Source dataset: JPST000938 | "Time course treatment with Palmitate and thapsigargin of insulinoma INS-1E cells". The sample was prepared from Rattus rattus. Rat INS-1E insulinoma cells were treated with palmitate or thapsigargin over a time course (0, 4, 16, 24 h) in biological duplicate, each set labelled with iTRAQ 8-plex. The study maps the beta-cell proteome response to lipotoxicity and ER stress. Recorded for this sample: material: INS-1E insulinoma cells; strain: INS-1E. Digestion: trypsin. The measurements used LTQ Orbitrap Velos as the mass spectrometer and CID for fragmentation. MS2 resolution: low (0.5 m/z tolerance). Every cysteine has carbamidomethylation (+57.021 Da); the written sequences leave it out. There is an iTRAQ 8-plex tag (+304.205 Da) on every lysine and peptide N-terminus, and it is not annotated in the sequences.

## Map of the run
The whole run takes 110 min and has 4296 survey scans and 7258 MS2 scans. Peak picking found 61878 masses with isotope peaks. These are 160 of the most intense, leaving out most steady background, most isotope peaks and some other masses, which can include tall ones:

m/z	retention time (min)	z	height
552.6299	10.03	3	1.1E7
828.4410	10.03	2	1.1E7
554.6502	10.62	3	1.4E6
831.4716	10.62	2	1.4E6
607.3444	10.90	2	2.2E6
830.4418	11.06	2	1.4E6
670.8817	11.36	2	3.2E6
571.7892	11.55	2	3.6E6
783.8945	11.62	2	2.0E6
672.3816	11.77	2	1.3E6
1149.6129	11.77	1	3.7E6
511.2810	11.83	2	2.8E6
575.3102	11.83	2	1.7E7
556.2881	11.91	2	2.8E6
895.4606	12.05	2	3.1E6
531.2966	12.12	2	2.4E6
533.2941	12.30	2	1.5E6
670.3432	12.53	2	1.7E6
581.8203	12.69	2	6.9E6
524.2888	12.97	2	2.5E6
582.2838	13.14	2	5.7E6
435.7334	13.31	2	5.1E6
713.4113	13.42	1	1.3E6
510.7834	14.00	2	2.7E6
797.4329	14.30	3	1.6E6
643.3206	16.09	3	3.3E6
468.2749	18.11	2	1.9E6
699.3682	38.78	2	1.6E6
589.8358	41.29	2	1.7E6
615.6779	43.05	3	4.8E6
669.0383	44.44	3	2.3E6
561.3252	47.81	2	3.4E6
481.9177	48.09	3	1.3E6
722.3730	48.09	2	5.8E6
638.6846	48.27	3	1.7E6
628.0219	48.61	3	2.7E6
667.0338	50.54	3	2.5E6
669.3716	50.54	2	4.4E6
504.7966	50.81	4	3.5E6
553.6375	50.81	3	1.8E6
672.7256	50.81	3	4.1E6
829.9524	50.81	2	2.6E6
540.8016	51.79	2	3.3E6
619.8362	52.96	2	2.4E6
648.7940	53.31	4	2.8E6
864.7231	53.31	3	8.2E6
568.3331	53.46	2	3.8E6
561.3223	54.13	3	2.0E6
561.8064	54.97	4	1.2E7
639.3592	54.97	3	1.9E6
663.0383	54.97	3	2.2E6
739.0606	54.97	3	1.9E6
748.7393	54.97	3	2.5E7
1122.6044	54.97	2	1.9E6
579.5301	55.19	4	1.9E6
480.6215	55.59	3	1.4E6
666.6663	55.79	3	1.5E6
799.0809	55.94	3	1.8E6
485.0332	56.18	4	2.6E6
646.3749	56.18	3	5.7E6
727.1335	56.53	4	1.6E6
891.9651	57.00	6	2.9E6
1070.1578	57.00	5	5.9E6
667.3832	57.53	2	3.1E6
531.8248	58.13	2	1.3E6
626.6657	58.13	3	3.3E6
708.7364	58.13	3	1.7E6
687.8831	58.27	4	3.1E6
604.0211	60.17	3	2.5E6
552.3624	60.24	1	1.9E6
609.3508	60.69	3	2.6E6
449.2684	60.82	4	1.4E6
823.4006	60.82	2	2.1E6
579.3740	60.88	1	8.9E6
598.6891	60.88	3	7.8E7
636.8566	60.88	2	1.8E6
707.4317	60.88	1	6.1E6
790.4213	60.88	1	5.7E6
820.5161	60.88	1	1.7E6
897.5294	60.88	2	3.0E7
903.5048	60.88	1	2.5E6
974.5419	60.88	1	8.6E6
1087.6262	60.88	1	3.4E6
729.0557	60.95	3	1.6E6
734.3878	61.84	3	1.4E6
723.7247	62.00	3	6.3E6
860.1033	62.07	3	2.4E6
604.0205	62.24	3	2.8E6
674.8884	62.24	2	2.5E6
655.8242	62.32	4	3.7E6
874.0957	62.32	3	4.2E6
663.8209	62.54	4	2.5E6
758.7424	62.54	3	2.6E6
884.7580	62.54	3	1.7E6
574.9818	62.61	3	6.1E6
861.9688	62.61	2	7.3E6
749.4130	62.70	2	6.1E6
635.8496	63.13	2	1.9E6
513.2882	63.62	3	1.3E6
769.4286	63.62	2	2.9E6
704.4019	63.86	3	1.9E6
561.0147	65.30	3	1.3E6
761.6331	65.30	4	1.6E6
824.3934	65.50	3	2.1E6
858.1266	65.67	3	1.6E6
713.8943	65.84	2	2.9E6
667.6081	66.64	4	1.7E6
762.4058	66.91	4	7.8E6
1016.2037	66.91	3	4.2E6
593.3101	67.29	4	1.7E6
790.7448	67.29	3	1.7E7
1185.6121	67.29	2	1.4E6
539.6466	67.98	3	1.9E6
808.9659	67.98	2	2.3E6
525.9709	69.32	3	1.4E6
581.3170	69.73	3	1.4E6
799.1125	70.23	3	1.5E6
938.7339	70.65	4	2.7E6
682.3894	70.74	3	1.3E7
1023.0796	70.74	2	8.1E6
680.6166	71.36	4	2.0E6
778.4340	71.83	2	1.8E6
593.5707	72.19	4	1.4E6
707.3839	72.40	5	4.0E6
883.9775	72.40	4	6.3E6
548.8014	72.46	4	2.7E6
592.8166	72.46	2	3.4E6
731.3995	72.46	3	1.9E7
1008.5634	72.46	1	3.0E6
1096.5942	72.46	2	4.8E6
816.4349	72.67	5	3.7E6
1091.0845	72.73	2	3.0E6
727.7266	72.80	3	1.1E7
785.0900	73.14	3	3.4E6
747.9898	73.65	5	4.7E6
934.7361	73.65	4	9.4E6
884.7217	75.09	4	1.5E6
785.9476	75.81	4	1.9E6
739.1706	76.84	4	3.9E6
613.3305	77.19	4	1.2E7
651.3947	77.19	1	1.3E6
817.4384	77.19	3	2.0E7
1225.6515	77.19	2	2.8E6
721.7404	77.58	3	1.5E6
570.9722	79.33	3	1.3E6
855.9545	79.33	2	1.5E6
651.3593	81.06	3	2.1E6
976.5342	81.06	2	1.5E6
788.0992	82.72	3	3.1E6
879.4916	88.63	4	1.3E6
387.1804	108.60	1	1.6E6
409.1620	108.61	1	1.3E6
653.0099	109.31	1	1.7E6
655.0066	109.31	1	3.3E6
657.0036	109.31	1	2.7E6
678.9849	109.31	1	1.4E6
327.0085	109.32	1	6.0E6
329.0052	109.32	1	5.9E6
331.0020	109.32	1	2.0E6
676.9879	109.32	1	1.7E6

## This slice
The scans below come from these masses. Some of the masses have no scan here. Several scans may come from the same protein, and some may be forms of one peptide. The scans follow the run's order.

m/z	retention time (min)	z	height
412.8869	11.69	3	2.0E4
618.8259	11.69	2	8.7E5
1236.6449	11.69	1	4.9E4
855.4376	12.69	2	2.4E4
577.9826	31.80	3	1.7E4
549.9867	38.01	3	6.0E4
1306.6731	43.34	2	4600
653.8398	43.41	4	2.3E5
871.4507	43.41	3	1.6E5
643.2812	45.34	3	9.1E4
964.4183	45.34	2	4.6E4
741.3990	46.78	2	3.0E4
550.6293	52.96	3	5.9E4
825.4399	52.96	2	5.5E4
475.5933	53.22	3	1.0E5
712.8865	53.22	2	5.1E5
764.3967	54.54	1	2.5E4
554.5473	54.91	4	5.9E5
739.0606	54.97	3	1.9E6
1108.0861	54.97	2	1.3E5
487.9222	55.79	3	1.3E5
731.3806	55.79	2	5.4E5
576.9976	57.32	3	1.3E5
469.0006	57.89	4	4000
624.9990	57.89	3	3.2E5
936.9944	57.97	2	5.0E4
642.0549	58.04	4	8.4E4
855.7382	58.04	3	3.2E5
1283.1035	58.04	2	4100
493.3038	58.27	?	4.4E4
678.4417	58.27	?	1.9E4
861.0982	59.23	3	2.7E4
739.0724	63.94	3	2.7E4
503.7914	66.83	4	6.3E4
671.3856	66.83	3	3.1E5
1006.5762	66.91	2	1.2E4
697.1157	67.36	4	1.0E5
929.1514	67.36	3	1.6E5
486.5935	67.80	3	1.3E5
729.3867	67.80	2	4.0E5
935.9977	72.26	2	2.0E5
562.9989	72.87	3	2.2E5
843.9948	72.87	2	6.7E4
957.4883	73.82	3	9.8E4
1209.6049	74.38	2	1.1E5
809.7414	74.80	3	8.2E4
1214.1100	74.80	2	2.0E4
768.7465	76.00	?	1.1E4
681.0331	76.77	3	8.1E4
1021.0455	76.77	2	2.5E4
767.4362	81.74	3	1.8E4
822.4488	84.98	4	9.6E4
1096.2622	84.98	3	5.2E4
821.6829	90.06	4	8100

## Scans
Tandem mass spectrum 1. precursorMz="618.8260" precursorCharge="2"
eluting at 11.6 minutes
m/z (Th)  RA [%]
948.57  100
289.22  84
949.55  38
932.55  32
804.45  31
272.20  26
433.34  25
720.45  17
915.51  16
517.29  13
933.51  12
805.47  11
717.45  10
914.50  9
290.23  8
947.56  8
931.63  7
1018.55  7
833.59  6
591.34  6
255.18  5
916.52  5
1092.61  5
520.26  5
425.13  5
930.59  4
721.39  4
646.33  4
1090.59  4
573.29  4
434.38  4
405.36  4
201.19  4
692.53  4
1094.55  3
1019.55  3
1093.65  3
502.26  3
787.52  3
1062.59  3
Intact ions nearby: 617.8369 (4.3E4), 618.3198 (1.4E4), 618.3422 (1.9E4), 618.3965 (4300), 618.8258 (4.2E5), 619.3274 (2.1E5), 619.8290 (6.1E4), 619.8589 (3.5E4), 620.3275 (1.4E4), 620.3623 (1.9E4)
Fragment annotation: 289.22 (y2), 517.29 (y4), 646.33 (y5), 717.45 (y6), 804.45 (y7), 433.34 (b1), 520.26 (b2), 591.34 (b3), 720.45 (b4), 833.59 (b5), 948.57 (b6), 1062.59 (b7), 272.20 (y2-NH3), 787.52 (y7-NH3), 502.26 (b2-H2O), 573.29 (b3-H2O), 930.59 (b6-H2O), 931.63 (b6-NH3), 405.36 (a1), 692.53 (a4), 434.38 (b1 M+1), 721.39 (b4 M+1), 805.47 (y7 M+1), 949.55 (b6 M+1)
Call: QSAELDNR [99%]

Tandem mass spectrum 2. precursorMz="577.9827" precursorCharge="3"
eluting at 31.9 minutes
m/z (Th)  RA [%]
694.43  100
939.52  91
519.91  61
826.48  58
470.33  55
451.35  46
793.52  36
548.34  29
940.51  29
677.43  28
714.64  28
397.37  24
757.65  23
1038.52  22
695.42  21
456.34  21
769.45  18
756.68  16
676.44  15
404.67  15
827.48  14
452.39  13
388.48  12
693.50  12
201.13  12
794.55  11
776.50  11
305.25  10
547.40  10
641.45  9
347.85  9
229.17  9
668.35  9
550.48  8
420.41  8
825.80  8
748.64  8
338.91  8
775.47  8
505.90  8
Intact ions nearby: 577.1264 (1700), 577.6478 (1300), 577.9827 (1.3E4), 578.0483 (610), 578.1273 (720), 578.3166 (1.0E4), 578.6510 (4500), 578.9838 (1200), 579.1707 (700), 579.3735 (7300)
Fragment annotation: 451.35 (y1), 694.43 (y3), 347.85 (y3++), 793.52 (y4), 397.37 (y4++), 420.41 (b1), 668.35 (b3), 769.45 (b4), 826.48 (b5), 939.52 (b6), 470.33 (b6++), 1038.52 (b7), 519.91 (b7++), 641.45 (b9++), 547.40 (y2-H2O), 548.34 (y2-NH3), 676.44 (y3-H2O), 677.43 (y3-NH3), 775.47 (y4-H2O), 776.50 (y4-NH3), 452.39 (y1 M+1), 695.42 (y3 M+1), 794.55 (y4 M+1), 827.48 (b5 M+1), 940.51 (b6 M+1)
Call: DM[+15.9949]TTGIVENK [99%]

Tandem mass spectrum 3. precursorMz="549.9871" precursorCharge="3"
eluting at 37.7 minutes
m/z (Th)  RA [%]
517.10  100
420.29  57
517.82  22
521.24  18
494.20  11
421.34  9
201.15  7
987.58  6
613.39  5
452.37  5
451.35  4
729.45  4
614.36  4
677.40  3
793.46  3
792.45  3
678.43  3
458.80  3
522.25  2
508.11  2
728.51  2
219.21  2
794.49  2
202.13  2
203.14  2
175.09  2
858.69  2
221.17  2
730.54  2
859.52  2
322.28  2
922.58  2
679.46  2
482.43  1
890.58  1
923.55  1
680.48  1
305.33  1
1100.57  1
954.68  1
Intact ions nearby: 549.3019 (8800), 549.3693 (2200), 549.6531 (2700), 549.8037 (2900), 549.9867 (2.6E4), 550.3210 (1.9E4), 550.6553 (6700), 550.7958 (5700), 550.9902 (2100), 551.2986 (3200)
Fragment annotation: -
Call: no confident match

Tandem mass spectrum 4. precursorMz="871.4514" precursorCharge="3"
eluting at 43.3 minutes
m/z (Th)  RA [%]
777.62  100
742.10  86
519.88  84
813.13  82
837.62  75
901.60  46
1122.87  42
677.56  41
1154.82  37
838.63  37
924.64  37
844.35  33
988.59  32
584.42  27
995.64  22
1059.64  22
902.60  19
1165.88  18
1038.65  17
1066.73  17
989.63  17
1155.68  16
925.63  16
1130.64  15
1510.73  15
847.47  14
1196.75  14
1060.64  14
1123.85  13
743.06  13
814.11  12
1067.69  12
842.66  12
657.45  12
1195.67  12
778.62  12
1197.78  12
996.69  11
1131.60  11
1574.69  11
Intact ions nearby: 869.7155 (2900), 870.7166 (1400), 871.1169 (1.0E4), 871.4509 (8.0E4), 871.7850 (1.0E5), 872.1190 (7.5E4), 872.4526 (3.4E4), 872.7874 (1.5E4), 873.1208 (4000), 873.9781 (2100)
Fragment annotation: 657.45 (y5), 901.60 (y7), 988.59 (y8), 1059.64 (y9), 1130.64 (y10), 1574.69 (y14), 1038.65 (b4), 519.88 (b4++), 584.42 (b5++), 677.56 (b7++), 742.10 (b8++), 777.62 (b9++), 813.13 (b10++), 847.47 (b11-H2O++), 1196.75 (a6), 902.60 (y7 M+1), 989.63 (y8 M+1), 1060.64 (y9 M+1), 1131.60 (y10 M+1)
Call: GKEDEGEEAASPM[+15.9949]LQIQR [99%]

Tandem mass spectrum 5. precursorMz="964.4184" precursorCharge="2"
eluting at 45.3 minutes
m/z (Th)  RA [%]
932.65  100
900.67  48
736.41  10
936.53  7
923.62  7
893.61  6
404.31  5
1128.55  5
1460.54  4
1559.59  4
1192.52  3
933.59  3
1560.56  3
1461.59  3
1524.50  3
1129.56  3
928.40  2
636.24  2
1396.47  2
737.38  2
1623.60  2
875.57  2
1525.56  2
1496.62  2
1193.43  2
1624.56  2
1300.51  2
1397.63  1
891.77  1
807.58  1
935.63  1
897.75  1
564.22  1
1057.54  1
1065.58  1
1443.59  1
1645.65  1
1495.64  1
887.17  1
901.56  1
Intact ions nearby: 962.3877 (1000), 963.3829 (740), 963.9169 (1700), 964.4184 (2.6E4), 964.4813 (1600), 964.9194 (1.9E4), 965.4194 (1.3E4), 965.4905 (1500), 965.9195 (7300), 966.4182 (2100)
Fragment annotation: 1192.52 (y9), 1524.50 (y12), 404.31 (b1), 736.41 (b4), 936.53 (b6), 737.38 (b4 M+1), 1193.43 (y9 M+1), 1525.56 (y12 M+1)
Call: VCGDAECSM[+15.9949]LM[+15.9949]YR [90%]

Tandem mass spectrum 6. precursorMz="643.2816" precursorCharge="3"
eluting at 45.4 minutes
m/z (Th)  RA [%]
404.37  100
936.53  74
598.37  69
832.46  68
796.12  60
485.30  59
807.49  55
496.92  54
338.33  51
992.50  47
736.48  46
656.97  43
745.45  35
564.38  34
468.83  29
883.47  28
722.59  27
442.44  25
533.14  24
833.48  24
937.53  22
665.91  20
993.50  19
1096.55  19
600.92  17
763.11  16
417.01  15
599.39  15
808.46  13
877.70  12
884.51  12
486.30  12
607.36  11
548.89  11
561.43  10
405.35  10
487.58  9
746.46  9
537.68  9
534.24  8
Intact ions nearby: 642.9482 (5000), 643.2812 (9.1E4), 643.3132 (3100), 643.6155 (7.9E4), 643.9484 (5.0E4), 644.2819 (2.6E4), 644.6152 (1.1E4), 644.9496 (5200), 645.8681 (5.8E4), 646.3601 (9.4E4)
Same neutral mass as scan 5, at another charge and at about the same time. Recurring here: that scan's b1, b4 and b6.
Fragment annotation: 338.33 (y2), 485.30 (y3), 598.37 (y4), 745.45 (y5), 832.46 (y6), 417.01 (y6++), 992.50 (y7), 496.92 (y7++), 561.43 (y8++), 763.11 (y12++), 404.37 (b1), 564.38 (b2), 736.48 (b4), 807.49 (b5), 936.53 (b6), 468.83 (b6++), 1096.55 (b7), 548.89 (b7++), 665.91 (b9++), 722.59 (b10++), 796.12 (b11++), 877.70 (b12++), 656.97 (b9-H2O++), 405.35 (b1 M+1), 486.30 (y3 M+1), 599.39 (y4 M+1), 746.46 (y5 M+1), 808.46 (b5 M+1), 833.48 (y6 M+1), 937.53 (b6 M+1), 993.50 (y7 M+1)
Call: VCGDAECSM[+15.9949]LM[+15.9949]YR [99%]

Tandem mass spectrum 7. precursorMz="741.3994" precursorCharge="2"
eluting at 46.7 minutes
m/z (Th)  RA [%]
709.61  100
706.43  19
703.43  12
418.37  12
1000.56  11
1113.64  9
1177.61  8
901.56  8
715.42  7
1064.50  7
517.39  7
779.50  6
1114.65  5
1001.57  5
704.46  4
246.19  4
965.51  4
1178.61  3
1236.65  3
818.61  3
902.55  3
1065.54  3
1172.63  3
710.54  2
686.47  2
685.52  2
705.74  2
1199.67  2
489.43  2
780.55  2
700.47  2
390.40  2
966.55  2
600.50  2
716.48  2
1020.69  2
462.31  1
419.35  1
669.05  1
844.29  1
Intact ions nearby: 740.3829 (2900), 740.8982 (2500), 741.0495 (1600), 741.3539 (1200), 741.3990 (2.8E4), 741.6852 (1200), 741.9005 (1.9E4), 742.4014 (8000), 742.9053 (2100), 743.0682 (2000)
Fragment annotation: 246.19 (y2), 462.31 (y4), 703.43 (y6), 965.51 (y8), 1064.50 (y9), 418.37 (b1), 517.39 (b2), 779.50 (b4), 1020.69 (b6), 1236.65 (b8), 685.52 (y6-H2O), 686.47 (y6-NH3), 390.40 (a1), 489.43 (a2), 419.35 (b1 M+1), 704.46 (y6 M+1), 780.55 (b4 M+1), 966.55 (y8 M+1), 1065.54 (y9 M+1)
Call: LVM[+15.9949]DQISEAR [99%]

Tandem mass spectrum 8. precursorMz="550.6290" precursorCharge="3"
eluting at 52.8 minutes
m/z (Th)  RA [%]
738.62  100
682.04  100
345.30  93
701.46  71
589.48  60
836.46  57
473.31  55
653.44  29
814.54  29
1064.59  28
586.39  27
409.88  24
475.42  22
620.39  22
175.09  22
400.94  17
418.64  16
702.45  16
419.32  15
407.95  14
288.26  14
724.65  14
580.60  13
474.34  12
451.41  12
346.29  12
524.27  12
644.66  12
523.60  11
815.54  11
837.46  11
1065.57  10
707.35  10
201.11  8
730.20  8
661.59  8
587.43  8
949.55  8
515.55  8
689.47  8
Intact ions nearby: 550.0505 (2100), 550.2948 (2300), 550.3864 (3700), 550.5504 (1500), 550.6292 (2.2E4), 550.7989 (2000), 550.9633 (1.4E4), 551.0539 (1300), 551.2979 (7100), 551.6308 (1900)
Fragment annotation: 175.09 (y1), 288.26 (y2), 345.30 (y3), 473.31 (y4), 586.39 (y5), 701.46 (y6), 814.54 (y7), 407.95 (y7++), 419.32 (b1), 620.39 (b4), 707.35 (b5), 836.46 (b6), 418.64 (b6++), 949.55 (b7), 475.42 (b7++), 1064.59 (b8), 589.48 (b9++), 653.44 (b10++), 682.04 (b11++), 738.62 (b12++), 689.47 (b5-H2O), 409.88 (b6-H2O++), 474.34 (y4 M+1), 587.43 (y5 M+1), 702.45 (y6 M+1), 815.54 (y7 M+1), 837.46 (b6 M+1), 1065.57 (b8 M+1)
Call: NGGSSELDLQGIR [99%]

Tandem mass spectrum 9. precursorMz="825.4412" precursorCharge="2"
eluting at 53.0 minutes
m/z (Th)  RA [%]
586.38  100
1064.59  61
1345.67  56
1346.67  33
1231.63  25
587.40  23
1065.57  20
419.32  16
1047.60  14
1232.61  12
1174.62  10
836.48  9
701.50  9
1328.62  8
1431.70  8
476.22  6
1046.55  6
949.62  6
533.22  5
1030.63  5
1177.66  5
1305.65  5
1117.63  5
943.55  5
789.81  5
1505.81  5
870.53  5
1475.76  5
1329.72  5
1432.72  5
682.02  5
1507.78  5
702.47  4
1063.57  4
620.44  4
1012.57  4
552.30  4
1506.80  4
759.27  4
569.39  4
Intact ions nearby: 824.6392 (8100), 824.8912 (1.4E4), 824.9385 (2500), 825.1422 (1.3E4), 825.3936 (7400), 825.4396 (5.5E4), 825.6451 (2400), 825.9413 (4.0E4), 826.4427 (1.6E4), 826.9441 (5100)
Same neutral mass as scan 8, at another charge and at about the same time. The peaks in common include that scan's b1, b4, b6, b7, b8, y5 and y6.
Fragment annotation: 586.38 (y5), 701.50 (y6), 943.55 (y8), 1030.63 (y9), 1117.63 (y10), 1174.62 (y11), 1231.63 (y12), 419.32 (b1), 476.22 (b2), 533.22 (b3), 620.44 (b4), 836.48 (b6), 949.62 (b7), 1064.59 (b8), 1177.66 (b9), 1305.65 (b10), 1475.76 (b12), 569.39 (y5-NH3), 1012.57 (y9-H2O), 1046.55 (b8-H2O), 1047.60 (b8-NH3), 1345.67 (b11-NH3), 587.40 (y5 M+1), 702.47 (y6 M+1), 1065.57 (b8 M+1), 1232.61 (y12 M+1), 1346.67 (b11-NH3 M+1)
Call: NGGSSELDLQGIR [99%]

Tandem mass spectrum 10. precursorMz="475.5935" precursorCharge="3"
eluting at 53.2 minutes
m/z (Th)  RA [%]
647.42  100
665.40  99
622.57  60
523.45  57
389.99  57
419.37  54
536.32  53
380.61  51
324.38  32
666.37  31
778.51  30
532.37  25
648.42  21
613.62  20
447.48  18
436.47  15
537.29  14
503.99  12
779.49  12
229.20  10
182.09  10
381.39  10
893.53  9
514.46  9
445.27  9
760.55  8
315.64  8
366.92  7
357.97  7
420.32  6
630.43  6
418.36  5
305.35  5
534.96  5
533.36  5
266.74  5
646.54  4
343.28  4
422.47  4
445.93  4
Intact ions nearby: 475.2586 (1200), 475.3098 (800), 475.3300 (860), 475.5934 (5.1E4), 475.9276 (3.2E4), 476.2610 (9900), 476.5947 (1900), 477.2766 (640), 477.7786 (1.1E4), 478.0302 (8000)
Fragment annotation: 182.09 (y1), 536.32 (y4), 665.40 (y5), 778.51 (y6), 389.99 (y6++), 893.53 (y7), 447.48 (y7++), 503.99 (y8++), 419.37 (b1), 532.37 (b2), 266.74 (b2++), 647.42 (b3), 760.55 (b4), 380.61 (b4++), 445.27 (b5++), 523.45 (b6++), 622.57 (b8++), 630.43 (b3-NH3), 436.47 (b5-H2O++), 613.62 (b8-H2O++), 324.38 (b3++ or y5-H2O++), 514.46 (b6-H2O++ or b2-H2O), 420.32 (b1 M+1), 533.36 (b2 M+1), 537.29 (y4 M+1), 648.42 (b3 M+1), 666.37 (y5 M+1), 779.49 (y6 M+1)
Call: NLDIERPTY [99%]

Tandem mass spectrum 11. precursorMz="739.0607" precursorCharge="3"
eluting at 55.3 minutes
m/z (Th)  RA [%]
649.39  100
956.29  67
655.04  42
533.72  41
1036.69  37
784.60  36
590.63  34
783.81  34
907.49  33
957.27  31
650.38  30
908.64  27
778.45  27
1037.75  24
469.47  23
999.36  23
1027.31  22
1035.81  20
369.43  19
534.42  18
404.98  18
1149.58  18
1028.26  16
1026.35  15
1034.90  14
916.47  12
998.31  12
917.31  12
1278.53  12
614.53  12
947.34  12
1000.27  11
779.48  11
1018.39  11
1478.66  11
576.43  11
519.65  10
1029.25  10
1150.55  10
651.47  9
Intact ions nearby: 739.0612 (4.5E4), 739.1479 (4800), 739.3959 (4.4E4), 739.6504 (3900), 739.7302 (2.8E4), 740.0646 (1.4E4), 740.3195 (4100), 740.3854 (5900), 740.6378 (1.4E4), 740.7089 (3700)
Fragment annotation: 649.39 (y5), 778.45 (y6), 907.49 (y7), 1036.69 (y8), 1149.58 (y9), 1278.53 (y10), 1478.66 (y12), 369.43 (b1++), 404.98 (b2++), 469.47 (b3++), 533.72 (b4++), 590.63 (b5++), 655.04 (b6++), 783.81 (b8++), 956.29 (b11++), 650.38 (y5 M+1), 779.48 (y6 M+1), 1037.75 (y8 M+1), 1150.55 (y9 M+1)
Call: KAEELEEEPFTER [99%]

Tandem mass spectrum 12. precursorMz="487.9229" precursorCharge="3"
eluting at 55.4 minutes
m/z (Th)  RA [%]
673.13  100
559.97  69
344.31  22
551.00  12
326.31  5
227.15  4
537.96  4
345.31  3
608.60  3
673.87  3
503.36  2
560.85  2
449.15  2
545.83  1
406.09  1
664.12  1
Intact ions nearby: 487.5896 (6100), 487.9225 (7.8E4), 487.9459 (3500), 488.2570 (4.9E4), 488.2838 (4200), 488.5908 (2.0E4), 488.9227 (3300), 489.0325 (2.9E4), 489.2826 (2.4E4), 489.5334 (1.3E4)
Fragment annotation: 344.31 (y3), 503.36 (b6++), 559.97 (b7++), 608.60 (b8++), 673.13 (b9++), 326.31 (y3-H2O), 551.00 (b7-H2O++)
Call: SLM[+15.9949]DHTIPEV [98%]

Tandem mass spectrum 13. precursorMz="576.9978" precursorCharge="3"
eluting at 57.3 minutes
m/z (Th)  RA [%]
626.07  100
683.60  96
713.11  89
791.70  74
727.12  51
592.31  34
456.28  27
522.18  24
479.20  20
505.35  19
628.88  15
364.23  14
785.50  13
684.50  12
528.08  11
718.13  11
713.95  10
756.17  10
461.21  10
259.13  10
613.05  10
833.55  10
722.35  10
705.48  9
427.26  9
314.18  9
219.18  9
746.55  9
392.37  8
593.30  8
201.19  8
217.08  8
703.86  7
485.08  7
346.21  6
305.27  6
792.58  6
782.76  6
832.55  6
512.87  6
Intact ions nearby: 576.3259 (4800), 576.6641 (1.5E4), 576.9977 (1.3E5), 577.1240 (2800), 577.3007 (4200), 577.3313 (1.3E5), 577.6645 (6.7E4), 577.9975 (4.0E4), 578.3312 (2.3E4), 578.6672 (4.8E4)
Fragment annotation: 364.23 (y3), 479.20 (y4), 592.31 (y5), 512.87 (y6++), 613.05 (y8++), 392.37 (b1), 505.35 (b2), 705.48 (b4), 626.07 (b6++), 683.60 (b7++), 727.12 (b8++), 791.70 (b9++), 259.13 (y2-H2O), 346.21 (y3-H2O), 461.21 (y4-H2O), 718.13 (b8-H2O++), 593.30 (y5 M+1)
Call: SISLKLDSEE [99%]

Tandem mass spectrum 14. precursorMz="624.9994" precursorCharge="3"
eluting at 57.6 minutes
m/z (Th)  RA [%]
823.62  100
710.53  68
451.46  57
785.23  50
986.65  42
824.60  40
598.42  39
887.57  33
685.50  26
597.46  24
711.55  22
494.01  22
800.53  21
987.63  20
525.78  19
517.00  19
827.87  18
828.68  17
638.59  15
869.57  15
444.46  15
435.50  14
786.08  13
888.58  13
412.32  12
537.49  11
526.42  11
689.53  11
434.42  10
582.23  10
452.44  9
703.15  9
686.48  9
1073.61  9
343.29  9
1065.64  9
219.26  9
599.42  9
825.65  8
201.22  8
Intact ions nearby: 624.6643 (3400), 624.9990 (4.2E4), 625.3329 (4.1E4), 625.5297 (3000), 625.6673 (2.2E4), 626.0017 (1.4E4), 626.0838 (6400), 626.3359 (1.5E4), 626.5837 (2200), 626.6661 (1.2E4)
Fragment annotation: 451.46 (y1), 598.42 (y2), 685.50 (y3), 343.29 (y3++), 800.53 (y4), 887.57 (y5), 444.46 (y5++), 525.78 (y6++), 597.46 (b2), 710.53 (b3), 823.62 (b4), 986.65 (b5), 494.01 (b5++), 1073.61 (b6), 537.49 (b6++), 638.59 (b8++), 869.57 (y5-H2O), 435.50 (y5-H2O++), 517.00 (y6-H2O++), 703.15 (b9-H2O++), 434.42 (b1 or y1-NH3), 452.44 (y1 M+1), 599.42 (y2 M+1), 686.48 (y3 M+1), 711.55 (b3 M+1), 824.60 (b4 M+1), 888.58 (y5 M+1), 987.63 (b5 M+1)
Call: EYILYSDSM[+15.9949]K [99%]

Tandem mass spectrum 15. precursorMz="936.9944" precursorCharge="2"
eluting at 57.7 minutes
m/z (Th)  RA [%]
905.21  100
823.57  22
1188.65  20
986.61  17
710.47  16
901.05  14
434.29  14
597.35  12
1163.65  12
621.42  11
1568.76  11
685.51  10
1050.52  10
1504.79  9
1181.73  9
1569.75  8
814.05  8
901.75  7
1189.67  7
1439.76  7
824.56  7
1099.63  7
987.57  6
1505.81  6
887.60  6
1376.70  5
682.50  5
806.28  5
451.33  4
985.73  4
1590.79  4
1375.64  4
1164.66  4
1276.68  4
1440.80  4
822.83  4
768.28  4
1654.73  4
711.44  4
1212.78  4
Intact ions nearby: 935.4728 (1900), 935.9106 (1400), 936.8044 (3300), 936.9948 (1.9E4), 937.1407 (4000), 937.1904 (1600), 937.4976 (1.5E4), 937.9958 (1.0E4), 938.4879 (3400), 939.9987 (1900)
Same neutral mass as scan 14, at another charge and at about the same time. The peaks in common include that scan's b2, b3, b4, b5, y1, y3 and y5.
Fragment annotation: 451.33 (y1), 685.51 (y3), 887.60 (y5), 1050.52 (y6), 1163.65 (y7), 1276.68 (y8), 1439.76 (y9), 434.29 (b1), 597.35 (b2), 710.47 (b3), 823.57 (b4), 986.61 (b5), 1188.65 (b7), 682.50 (a3), 711.44 (b3 M+1), 824.56 (b4 M+1), 987.57 (b5 M+1), 1164.66 (y7 M+1), 1189.67 (b7 M+1), 1440.80 (y9 M+1)
Call: EYILYSDSM[+15.9949]K [99%]

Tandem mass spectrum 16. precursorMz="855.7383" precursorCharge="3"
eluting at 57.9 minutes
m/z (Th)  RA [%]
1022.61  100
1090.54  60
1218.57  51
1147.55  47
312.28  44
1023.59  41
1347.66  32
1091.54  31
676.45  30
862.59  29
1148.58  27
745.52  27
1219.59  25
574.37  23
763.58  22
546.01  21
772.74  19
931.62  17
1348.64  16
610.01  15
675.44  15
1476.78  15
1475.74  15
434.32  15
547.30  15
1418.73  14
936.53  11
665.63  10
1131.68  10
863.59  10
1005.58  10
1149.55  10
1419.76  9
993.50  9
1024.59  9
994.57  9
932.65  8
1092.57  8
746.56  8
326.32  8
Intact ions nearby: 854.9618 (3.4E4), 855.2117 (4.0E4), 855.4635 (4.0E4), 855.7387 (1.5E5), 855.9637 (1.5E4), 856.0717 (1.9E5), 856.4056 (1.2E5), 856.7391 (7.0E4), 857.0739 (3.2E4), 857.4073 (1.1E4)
Fragment annotation: 312.28 (y2), 574.37 (y4), 675.44 (y5), 936.53 (y7), 993.50 (y8), 1090.54 (y9), 546.01 (y9++), 1147.55 (y10), 1218.57 (y11), 610.01 (y11++), 1347.66 (y12), 772.74 (y14++), 434.32 (b1), 547.30 (b2), 676.45 (b3), 862.59 (b5), 1022.61 (b6), 1418.73 (b10), 1475.74 (b11), 745.52 (b4-H2O), 1005.58 (b6-NH3), 763.58 (b4 or y14-H2O++), 746.56 (b4-H2O M+1), 863.59 (b5 M+1), 1023.59 (b6 M+1), 1091.54 (y9 M+1), 1148.58 (y10 M+1), 1219.59 (y11 M+1), 1348.64 (y12 M+1), 1419.76 (b10 M+1), 1476.78 (b11 M+1)
Call: ELESVCPVEAGPGTCTFDHR [99%]

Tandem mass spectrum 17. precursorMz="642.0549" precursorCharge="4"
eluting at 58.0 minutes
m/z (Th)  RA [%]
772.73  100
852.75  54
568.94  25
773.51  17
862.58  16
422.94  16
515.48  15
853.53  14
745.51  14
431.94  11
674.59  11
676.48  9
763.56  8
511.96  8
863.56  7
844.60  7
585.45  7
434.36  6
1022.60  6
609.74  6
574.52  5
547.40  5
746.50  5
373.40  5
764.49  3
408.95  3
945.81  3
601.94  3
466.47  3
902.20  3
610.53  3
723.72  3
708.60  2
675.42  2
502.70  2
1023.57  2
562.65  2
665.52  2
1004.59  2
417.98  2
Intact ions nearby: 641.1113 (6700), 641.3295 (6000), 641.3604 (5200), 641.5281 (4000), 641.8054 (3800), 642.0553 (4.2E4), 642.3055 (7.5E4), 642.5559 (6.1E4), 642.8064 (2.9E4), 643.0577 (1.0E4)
The same neutral mass as scan 16, in a different charge state and at about the same time. Shared peaks include that scan's b1, b2, b3, b5, b6 and y14++.
Fragment annotation: 772.73 (y14++), 515.48 (y14+++), 852.75 (y15++), 568.94 (y15+++), 902.20 (y16++), 434.36 (b1), 547.40 (b2), 676.48 (b3), 862.58 (b5), 431.94 (b5++), 1022.60 (b6), 745.51 (b4-H2O), 844.60 (b5-H2O), 1004.59 (b6-H2O), 674.59 (y12++ or b9++), 763.56 (b4 or y14-H2O++), 746.50 (b4-H2O M+1), 863.56 (b5 M+1), 1023.57 (b6 M+1)
Call: ELESVCPVEAGPGTCTFDHR [99%]

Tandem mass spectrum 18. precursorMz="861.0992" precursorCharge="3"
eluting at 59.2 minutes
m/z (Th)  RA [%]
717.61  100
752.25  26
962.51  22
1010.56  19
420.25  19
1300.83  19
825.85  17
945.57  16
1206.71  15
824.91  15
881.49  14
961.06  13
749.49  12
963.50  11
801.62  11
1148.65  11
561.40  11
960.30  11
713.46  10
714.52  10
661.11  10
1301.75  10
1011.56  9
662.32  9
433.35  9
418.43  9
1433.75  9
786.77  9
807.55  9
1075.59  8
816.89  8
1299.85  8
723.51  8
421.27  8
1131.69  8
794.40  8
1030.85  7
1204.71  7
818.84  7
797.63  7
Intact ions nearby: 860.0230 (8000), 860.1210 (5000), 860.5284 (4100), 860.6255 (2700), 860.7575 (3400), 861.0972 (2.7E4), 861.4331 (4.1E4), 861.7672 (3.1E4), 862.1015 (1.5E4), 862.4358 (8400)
Fragment annotation: 433.35 (y4), 561.40 (y6), 749.49 (y8), 962.51 (y10), 1148.65 (y12), 786.77 (y16++), 418.43 (b1), 881.49 (b6), 1206.71 (b9), 661.11 (b10++), 1433.75 (b11), 717.61 (b11++), 945.57 (y10-NH3), 1131.69 (y12-NH3), 801.62 (b13-H2O++), 1010.56 (b7 or y20++), 963.50 (y10 M+1)
Call: LSGDGM[+15.9949]EPVNISVVNSTGANGSR [90%]

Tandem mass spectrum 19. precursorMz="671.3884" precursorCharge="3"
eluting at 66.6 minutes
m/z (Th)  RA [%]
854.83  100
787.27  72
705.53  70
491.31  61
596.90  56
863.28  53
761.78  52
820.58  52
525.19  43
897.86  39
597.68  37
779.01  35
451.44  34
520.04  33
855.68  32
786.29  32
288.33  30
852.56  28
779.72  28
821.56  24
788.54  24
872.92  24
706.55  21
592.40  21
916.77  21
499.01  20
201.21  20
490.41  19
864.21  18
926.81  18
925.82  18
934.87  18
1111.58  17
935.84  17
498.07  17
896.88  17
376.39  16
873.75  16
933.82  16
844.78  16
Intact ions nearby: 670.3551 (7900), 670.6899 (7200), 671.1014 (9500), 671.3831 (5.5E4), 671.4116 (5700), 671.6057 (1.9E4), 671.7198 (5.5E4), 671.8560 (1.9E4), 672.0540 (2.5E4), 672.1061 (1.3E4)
Fragment annotation: 288.33 (y2), 596.90 (y7++), 761.78 (y10++), 376.39 (b1), 491.31 (b2), 592.40 (b3), 705.53 (b4), 820.58 (b5), 863.28 (b10++), 706.55 (b4 M+1), 821.56 (b5 M+1)
Call: ADTIDTIEKEIR [95%]

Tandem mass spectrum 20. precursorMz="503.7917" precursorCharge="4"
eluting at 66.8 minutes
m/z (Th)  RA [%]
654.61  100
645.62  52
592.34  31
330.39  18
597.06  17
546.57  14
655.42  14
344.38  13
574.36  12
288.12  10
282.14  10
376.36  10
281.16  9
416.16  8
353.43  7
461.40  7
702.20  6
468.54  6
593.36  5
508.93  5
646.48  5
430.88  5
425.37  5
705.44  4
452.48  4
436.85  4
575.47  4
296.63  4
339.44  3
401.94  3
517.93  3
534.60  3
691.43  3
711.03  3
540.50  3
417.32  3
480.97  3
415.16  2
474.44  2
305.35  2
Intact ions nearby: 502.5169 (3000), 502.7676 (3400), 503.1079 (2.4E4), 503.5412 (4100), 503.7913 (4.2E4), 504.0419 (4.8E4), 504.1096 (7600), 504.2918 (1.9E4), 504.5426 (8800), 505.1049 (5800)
Same neutral mass as scan 19, at another charge and at about the same time. Recurring here: that scan's b1, b3, b4, y2 and y7++.
Fragment annotation: 288.12 (y2), 597.06 (y7++), 654.61 (y8++), 711.03 (y9++), 376.36 (b1), 592.34 (b3), 705.44 (b4), 645.62 (y8-H2O++), 574.36 (b3-H2O), 546.57 (y6++ or y11+++), 575.47 (b3-H2O M+1), 593.36 (b3 M+1)
Call: ADTIDTIEKEIR [99%]

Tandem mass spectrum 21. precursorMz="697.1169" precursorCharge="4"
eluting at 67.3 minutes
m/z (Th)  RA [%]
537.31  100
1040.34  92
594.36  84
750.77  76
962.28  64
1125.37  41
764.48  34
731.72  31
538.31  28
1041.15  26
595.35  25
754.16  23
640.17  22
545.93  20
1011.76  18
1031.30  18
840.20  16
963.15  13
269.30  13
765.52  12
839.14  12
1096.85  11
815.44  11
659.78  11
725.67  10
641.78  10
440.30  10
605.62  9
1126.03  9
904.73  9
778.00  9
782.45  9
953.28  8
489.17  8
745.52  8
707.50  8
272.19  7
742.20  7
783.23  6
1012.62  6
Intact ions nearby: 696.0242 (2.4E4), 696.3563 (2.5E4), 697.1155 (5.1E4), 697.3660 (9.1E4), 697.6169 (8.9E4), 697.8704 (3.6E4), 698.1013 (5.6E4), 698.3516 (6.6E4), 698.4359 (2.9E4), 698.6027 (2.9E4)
Fragment annotation: 272.19 (y2), 440.30 (y4), 537.31 (y5), 269.30 (y5++), 594.36 (y6), 707.50 (y7), 764.48 (y8), 489.17 (b6++), 545.93 (b7++), 782.45 (b12++), 840.20 (b13++), 904.73 (b14++), 962.28 (b15++), 1011.76 (b16++), 1040.34 (b17++), 1096.85 (b18++), 1125.37 (b19++), 745.52 (y15-H2O++), 1031.30 (b17-H2O++), 640.17 (b9++ or y13++), 754.16 (b11++ or y15++), 538.31 (y5 M+1), 595.35 (y6 M+1), 765.52 (y8 M+1)
Call: RNSPAFLSTDLGDEDVGLGPPAPR [99%]

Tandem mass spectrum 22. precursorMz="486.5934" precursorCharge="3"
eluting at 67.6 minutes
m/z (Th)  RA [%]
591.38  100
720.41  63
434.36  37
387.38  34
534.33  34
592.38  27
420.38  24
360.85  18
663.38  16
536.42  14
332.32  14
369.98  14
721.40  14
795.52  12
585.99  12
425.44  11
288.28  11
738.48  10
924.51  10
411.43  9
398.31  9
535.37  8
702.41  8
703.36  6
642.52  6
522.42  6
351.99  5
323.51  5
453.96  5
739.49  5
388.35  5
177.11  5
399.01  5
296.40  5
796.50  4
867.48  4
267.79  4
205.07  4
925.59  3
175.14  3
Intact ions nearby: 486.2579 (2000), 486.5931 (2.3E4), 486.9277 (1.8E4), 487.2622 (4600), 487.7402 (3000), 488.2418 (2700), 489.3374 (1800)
Fragment annotation: 175.14 (y1), 288.28 (y2), 387.38 (y3), 591.38 (y5), 296.40 (y5++), 738.48 (y6), 369.98 (y6++), 795.52 (y7), 398.31 (y7++), 420.38 (b1), 663.38 (b3), 332.32 (b3++), 720.41 (b4), 867.48 (b5), 434.36 (b5++), 536.42 (b7++), 585.99 (b8++), 642.52 (b9++), 702.41 (b4-H2O), 425.44 (b5-H2O++), 360.85 (b4++ or y6-H2O++), 534.33 (b2 or y4), 924.51 (y8 or b6), 388.35 (y3 M+1), 592.38 (y5 M+1), 721.40 (b4 M+1), 739.49 (y6 M+1), 796.50 (y7 M+1)
Call: DNEGFGFVLR [99%]

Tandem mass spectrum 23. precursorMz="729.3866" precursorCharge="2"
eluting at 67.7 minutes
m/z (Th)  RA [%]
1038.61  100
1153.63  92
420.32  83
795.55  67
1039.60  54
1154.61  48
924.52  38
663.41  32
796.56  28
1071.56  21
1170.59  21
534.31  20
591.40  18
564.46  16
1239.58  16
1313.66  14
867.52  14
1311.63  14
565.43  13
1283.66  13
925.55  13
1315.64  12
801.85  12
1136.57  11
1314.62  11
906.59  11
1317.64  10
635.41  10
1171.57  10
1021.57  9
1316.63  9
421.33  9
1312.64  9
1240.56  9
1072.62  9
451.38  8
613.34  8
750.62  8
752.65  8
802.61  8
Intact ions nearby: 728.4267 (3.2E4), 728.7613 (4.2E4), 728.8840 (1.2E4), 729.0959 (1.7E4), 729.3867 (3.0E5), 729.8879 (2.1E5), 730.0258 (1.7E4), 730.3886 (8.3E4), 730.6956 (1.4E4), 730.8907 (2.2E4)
Same neutral mass as scan 22, in a different charge state and at about the same time. Shared peaks include that scan's b1, b3, b5, y5 and y7.
Fragment annotation: 591.40 (y5), 795.55 (y7), 924.52 (y8), 1038.61 (y9), 420.32 (b1), 663.41 (b3), 867.52 (b5), 1071.56 (b7), 1170.59 (b8), 1283.66 (b9), 1021.57 (y9-NH3), 1153.63 (b8-NH3), 635.41 (a3), 534.31 (b2 or y4), 906.59 (y8-H2O or b6-H2O), 421.33 (b1 M+1), 796.56 (y7 M+1), 925.55 (y8 M+1), 1039.60 (y9 M+1), 1072.62 (b7 M+1), 1154.61 (b8-NH3 M+1), 1171.57 (b8 M+1)
Call: DNEGFGFVLR [99%]

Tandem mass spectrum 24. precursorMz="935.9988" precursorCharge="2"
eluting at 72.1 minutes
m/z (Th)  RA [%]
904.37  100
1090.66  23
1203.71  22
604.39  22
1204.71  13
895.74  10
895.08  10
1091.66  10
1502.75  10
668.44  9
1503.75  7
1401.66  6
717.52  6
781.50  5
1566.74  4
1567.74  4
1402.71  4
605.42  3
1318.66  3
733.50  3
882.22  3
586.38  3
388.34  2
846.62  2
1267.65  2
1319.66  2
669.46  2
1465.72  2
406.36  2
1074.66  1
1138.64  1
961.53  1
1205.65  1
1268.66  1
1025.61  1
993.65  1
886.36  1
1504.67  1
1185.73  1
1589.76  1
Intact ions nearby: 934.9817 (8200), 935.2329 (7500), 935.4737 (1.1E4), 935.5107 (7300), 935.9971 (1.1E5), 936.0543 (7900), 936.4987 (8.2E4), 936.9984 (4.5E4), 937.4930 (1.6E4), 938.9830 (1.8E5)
Fragment annotation: 604.39 (y5), 846.62 (y7), 1090.66 (y9), 1203.71 (y10), 1318.66 (y11), 406.36 (b1), 668.44 (b3), 781.50 (b4), 1025.61 (b6), 1138.64 (b7), 1267.65 (b8), 586.38 (y5-H2O), 1185.73 (y10-H2O), 1566.74 (b11-NH3), 605.42 (y5 M+1), 669.46 (b3 M+1), 1091.66 (y9 M+1), 1204.71 (y10 M+1), 1268.66 (b8 M+1), 1319.66 (y11 M+1), 1567.74 (b11-NH3 M+1)
Call: TM[+15.9949]DLPFLETNTLR [99%]

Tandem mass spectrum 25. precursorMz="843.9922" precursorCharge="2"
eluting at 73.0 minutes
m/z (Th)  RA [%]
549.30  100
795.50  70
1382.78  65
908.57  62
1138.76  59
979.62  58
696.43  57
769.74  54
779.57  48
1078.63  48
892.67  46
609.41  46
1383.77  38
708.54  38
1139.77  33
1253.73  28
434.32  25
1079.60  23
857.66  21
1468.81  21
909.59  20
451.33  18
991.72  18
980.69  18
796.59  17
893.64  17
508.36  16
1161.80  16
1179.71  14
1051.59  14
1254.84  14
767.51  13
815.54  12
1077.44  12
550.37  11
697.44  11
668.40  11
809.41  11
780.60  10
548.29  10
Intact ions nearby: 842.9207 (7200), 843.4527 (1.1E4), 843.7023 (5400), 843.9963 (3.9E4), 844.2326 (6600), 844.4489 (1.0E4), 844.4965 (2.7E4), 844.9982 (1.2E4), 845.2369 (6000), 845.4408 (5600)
Fragment annotation: 451.33 (y1), 508.36 (y2), 609.41 (y3), 708.54 (y4), 779.57 (y5), 892.67 (y6), 991.72 (y7), 1138.76 (y8), 1253.73 (y9), 434.32 (b1), 549.30 (b2), 696.43 (b3), 795.50 (b4), 908.57 (b5), 979.62 (b6), 1078.63 (b7), 1179.71 (b8), 1161.80 (b8-H2O), 668.40 (a3), 767.51 (a4), 550.37 (b2 M+1), 697.44 (b3 M+1), 780.60 (y5 M+1), 796.59 (b4 M+1), 893.64 (y6 M+1), 909.59 (b5 M+1), 980.69 (b6 M+1), 1079.60 (b7 M+1), 1139.77 (y8 M+1), 1254.84 (y9 M+1)
Call: EDFVLAVTGK [99%]

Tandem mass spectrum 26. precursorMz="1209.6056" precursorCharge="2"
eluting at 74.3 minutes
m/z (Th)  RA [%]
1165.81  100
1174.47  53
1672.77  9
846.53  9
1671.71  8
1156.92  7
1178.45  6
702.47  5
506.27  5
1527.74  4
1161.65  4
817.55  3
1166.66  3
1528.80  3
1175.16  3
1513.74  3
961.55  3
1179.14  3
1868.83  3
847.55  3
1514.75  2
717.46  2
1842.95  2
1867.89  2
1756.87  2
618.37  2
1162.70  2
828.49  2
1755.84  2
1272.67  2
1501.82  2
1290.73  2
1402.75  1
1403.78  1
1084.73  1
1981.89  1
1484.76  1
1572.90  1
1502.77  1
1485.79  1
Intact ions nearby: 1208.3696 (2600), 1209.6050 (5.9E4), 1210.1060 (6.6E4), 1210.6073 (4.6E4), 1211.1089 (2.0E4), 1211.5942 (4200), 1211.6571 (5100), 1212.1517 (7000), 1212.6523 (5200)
Fragment annotation: -
Call: not identified

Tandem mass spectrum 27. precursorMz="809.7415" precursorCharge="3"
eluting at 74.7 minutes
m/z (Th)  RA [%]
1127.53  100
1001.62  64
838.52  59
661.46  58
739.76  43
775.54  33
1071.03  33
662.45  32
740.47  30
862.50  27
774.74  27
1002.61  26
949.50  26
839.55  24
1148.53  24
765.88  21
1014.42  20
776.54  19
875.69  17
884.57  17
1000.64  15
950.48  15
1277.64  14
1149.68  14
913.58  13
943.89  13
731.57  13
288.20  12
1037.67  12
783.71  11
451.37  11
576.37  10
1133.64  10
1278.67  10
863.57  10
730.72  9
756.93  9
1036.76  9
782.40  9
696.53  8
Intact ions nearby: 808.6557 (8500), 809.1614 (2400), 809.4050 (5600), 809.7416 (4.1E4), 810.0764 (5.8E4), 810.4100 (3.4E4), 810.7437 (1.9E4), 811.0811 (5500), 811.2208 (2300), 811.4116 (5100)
Fragment annotation: 288.20 (y2), 661.46 (y5), 775.54 (y6), 862.50 (y7), 949.50 (y8), 576.37 (b3), 838.52 (b5), 1001.62 (b6), 1148.53 (b7), 1277.64 (b8), 696.53 (b9++), 739.76 (b10++), 783.71 (b11++), 1014.42 (b15++), 1127.53 (b17++), 1133.64 (y10-NH3), 662.45 (y5 M+1), 776.54 (y6 M+1), 839.55 (b5 M+1), 863.57 (y7 M+1), 950.48 (y8 M+1), 1002.61 (b6 M+1), 1149.68 (b7 M+1), 1278.67 (b8 M+1)
Call: VGDYVYFENSSSNPYLIR [99%]

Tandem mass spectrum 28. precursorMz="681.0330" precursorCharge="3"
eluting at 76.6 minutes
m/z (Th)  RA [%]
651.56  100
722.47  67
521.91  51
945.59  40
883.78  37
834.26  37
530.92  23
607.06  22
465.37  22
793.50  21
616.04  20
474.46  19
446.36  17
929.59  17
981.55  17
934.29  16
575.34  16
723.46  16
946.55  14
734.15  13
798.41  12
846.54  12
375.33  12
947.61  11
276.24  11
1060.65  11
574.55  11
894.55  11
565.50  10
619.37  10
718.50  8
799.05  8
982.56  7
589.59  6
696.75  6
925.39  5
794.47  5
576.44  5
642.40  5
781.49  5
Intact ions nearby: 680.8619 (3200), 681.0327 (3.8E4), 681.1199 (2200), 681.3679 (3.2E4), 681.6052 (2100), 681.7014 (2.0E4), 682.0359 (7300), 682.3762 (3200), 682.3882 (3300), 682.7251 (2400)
Fragment annotation: 276.24 (y2), 375.33 (y3), 446.36 (y4), 575.34 (y5), 722.47 (y6), 793.50 (y7), 894.55 (y8), 981.55 (y9), 619.37 (b3), 718.50 (b4), 846.54 (b5), 474.46 (b6++), 1060.65 (b7), 530.92 (b7++), 574.55 (b8++), 734.15 (b11++), 798.41 (b12++), 834.26 (b13++), 883.78 (b14++), 934.29 (b15++), 589.59 (y11-H2O++), 929.59 (b6-H2O), 565.50 (b8-H2O++), 616.04 (b9-H2O++), 651.56 (b10-H2O++), 576.44 (y5 M+1), 723.46 (y6 M+1), 794.47 (y7 M+1), 982.56 (y9 M+1)
Call: QADVQTLSTAFEAVTR [99%]

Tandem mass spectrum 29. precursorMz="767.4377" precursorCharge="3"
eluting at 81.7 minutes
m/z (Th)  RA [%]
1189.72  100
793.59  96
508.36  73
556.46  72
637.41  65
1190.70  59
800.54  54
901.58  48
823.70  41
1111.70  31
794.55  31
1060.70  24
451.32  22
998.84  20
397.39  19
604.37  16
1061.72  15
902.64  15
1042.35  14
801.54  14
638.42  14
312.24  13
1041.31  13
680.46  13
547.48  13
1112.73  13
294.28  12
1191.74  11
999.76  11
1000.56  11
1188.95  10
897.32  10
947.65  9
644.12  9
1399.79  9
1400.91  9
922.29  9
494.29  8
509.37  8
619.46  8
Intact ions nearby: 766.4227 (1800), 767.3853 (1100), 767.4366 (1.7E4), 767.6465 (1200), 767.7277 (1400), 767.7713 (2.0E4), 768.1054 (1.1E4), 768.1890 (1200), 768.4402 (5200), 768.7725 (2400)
Fragment annotation: -
Call: no reliable match

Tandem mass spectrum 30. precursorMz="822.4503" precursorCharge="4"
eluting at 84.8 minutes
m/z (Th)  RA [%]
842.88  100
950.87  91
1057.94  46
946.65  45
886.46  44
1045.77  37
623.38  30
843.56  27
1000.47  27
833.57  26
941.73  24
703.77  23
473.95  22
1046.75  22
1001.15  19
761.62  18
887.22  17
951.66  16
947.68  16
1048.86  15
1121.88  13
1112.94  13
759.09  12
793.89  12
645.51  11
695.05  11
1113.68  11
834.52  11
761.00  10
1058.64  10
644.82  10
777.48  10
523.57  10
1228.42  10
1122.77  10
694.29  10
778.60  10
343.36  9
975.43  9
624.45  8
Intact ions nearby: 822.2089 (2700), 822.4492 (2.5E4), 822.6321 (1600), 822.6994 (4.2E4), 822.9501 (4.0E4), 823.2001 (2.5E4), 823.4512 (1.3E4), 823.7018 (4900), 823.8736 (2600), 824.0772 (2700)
Fragment annotation: 703.77 (y12++), 761.00 (y13++), 842.88 (y14++), 886.46 (y15++), 950.87 (y16++), 1000.47 (y17++), 1057.94 (y18++), 1121.88 (y19++), 623.38 (b3), 833.57 (b5), 946.65 (b6), 1045.77 (b7), 523.57 (b7++), 941.73 (b14++ or y16-H2O++), 624.45 (b3 M+1), 834.52 (b5 M+1), 947.68 (b6 M+1), 1046.75 (b7 M+1)
Call: FGNPLLVQDVESYDPVLNPVLNREVR [90%]

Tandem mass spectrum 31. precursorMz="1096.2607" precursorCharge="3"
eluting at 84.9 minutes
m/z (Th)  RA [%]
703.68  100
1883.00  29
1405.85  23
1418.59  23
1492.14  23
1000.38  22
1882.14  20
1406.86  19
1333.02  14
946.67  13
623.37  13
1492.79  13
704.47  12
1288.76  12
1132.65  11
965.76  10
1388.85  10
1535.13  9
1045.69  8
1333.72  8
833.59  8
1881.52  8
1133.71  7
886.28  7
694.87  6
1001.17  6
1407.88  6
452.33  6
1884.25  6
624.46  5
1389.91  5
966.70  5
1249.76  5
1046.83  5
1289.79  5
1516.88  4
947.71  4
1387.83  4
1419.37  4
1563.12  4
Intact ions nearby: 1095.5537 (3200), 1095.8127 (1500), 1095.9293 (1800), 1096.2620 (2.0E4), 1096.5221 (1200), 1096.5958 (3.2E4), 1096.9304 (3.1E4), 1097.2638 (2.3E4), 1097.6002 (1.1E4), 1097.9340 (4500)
Same neutral mass as scan 30, in a different charge state and at about the same time. The peaks in common include scan 30's b3, b5, b6, b7, y12++, y15++ and y17++.
Fragment annotation: 1405.85 (y12), 703.68 (y12++), 886.28 (y15++), 1000.38 (y17++), 1333.02 (y23++), 1418.59 (y25++), 452.33 (b1), 623.37 (b3), 833.59 (b5), 946.67 (b6), 1045.69 (b7), 1288.76 (b9), 1516.88 (b11), 1882.14 (b14), 1388.85 (y12-NH3), 1883.00 (y16-NH3), 624.46 (b3 M+1), 947.71 (b6 M+1), 1046.83 (b7 M+1), 1289.79 (b9 M+1), 1406.86 (y12 M+1)
Call: FGNPLLVQDVESYDPVLNPVLNREVR [90%]

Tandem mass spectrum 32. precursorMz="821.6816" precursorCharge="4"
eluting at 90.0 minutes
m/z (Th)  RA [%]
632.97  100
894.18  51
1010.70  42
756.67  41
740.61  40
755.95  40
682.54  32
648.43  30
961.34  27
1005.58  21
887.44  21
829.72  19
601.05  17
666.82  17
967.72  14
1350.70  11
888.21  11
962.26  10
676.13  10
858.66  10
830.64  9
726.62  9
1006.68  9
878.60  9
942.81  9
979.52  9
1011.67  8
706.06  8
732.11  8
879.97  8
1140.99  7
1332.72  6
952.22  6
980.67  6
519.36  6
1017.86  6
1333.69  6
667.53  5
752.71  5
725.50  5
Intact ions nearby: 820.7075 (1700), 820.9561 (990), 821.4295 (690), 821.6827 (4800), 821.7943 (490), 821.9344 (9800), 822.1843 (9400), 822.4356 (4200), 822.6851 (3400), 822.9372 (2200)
Fragment annotation: 632.97 (y8++), 682.54 (y9++), 755.95 (y10++), 829.72 (y11++), 894.18 (y12++), 967.72 (y13++), 1017.86 (y14++), 519.36 (b2), 648.43 (b3), 858.66 (b5), 1005.58 (b6), 1350.70 (b9), 676.13 (b9++), 887.44 (b12++), 961.34 (b13++), 1010.70 (b14++), 1332.72 (b9-H2O), 878.60 (b12-H2O++), 952.22 (b13-H2O++), 1006.68 (b6 M+1), 1333.69 (b9-H2O M+1)
Call: TLEPLFDETFEFFVPM[+15.9949]GEVQKR [99%]

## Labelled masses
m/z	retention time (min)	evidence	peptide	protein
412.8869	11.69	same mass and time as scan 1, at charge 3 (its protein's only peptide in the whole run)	QSAELDNR	Rufy3 (rests on one peptide)
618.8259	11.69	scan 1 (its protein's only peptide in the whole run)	QSAELDNR	Rufy3 (rests on one peptide)
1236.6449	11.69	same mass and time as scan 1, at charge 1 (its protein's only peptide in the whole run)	QSAELDNR	Rufy3 (rests on one peptide)
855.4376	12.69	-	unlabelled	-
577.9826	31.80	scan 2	DM[+15.9949]TTGIVENK	Gnaz
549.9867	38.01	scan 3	unlabelled	-
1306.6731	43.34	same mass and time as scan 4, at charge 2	GKEDEGEEAASPM[+15.9949]LQIQR	Dync1h1
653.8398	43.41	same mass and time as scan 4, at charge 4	GKEDEGEEAASPM[+15.9949]LQIQR	Dync1h1
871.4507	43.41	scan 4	GKEDEGEEAASPM[+15.9949]LQIQR	Dync1h1
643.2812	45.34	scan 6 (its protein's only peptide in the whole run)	VCGDAECSM[+15.9949]LM[+15.9949]YR	Mia3 (rests on one peptide)
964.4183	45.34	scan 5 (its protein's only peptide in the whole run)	VCGDAECSM[+15.9949]LM[+15.9949]YR	Mia3 (rests on one peptide)
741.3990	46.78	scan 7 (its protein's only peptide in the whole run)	LVM[+15.9949]DQISEAR	Sap130 (rests on one peptide)
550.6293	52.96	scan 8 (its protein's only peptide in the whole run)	NGGSSELDLQGIR	Cnpy2 (rests on one peptide)
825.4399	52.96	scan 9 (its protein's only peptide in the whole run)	NGGSSELDLQGIR	Cnpy2 (rests on one peptide)
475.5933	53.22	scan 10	NLDIERPTY	Tuba1a (or a close relative)
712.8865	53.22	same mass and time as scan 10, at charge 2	NLDIERPTY	Tuba1a (or a close relative)
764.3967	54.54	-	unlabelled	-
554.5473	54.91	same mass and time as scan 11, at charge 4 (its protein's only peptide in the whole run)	KAEELEEEPFTER	Thrap3 (rests on one peptide)
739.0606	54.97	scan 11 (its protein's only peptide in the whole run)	KAEELEEEPFTER	Thrap3 (rests on one peptide)
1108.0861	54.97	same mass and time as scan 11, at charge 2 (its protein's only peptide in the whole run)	KAEELEEEPFTER	Thrap3 (rests on one peptide)
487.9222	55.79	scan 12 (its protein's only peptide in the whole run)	SLM[+15.9949]DHTIPEV	Sdcbp (rests on one peptide)
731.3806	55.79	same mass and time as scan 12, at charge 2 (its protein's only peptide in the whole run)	SLM[+15.9949]DHTIPEV	Sdcbp (rests on one peptide)
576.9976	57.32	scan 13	SISLKLDSEE	Pitpnm1
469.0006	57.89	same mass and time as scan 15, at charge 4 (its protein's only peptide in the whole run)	EYILYSDSM[+15.9949]K	Snx30 (rests on one peptide)
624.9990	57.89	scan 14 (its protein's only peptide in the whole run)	EYILYSDSM[+15.9949]K	Snx30 (rests on one peptide)
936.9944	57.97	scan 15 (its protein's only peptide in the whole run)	EYILYSDSM[+15.9949]K	Snx30 (rests on one peptide)
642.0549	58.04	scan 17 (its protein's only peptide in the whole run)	ELESVCPVEAGPGTCTFDHR	Pde12 (rests on one peptide)
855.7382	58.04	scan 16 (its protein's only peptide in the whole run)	ELESVCPVEAGPGTCTFDHR	Pde12 (rests on one peptide)
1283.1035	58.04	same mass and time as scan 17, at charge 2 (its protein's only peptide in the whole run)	ELESVCPVEAGPGTCTFDHR	Pde12 (rests on one peptide)
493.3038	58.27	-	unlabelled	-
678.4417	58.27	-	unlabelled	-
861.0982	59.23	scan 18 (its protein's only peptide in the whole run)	LSGDGM[+15.9949]EPVNISVVNSTGANGSR	Krt7 (or a close relative) (rests on one peptide)
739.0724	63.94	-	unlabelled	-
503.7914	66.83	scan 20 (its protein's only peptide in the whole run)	ADTIDTIEKEIR	Usp15 (rests on one peptide)
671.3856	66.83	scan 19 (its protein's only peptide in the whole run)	ADTIDTIEKEIR	Usp15 (rests on one peptide)
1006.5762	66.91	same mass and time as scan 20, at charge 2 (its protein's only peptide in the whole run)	ADTIDTIEKEIR	Usp15 (rests on one peptide)
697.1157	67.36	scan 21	RNSPAFLSTDLGDEDVGLGPPAPR	Shank2
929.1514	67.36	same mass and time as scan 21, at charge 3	RNSPAFLSTDLGDEDVGLGPPAPR	Shank2
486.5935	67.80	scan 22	DNEGFGFVLR	Shank2
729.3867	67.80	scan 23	DNEGFGFVLR	Shank2
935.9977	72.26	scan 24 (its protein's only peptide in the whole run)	TM[+15.9949]DLPFLETNTLR	Plcg1 (rests on one peptide)
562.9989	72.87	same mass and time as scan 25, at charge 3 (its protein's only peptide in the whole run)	EDFVLAVTGK	Nfic (rests on one peptide)
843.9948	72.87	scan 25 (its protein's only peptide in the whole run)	EDFVLAVTGK	Nfic (rests on one peptide)
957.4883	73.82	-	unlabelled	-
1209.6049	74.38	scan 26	unlabelled	-
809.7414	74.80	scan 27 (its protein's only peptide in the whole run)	VGDYVYFENSSSNPYLIR	Mta1 (rests on one peptide)
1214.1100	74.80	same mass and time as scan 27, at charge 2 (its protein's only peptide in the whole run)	VGDYVYFENSSSNPYLIR	Mta1 (rests on one peptide)
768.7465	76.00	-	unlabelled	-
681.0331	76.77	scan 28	QADVQTLSTAFEAVTR	Pitpnm1
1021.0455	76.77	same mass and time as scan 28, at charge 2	QADVQTLSTAFEAVTR	Pitpnm1
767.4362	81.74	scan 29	unlabelled	-
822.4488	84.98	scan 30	FGNPLLVQDVESYDPVLNPVLNREVR	Dync1h1
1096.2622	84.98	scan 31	FGNPLLVQDVESYDPVLNPVLNREVR	Dync1h1
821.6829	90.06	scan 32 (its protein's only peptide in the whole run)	TLEPLFDETFEFFVPM[+15.9949]GEVQKR	Esyt3 (rests on one peptide)

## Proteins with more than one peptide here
- Scans 4, 30 and 31: 2 peptides of Cytoplasmic dynein 1 heavy chain 1 (Dync1h1, P38650, Rattus norvegicus). These scans cover residues 2398-2415 and 3627-3652 of its 4644 residues.
- Scans 13 and 28: 2 peptides of Membrane-associated phosphatidylinositol transfer protein 1 (Pitpnm1, Q5U2N3, Rattus norvegicus). These scans cover residues 450-465 and 1233-1242 of its 1242 residues.
- Scans 21, 22 and 23: 2 peptides of SH3 and multiple ankyrin repeat domains protein 2 (Shank2, Q9QX74, Rattus norvegicus). These scans cover residues 255-264 and 722-745 of its 1474 residues.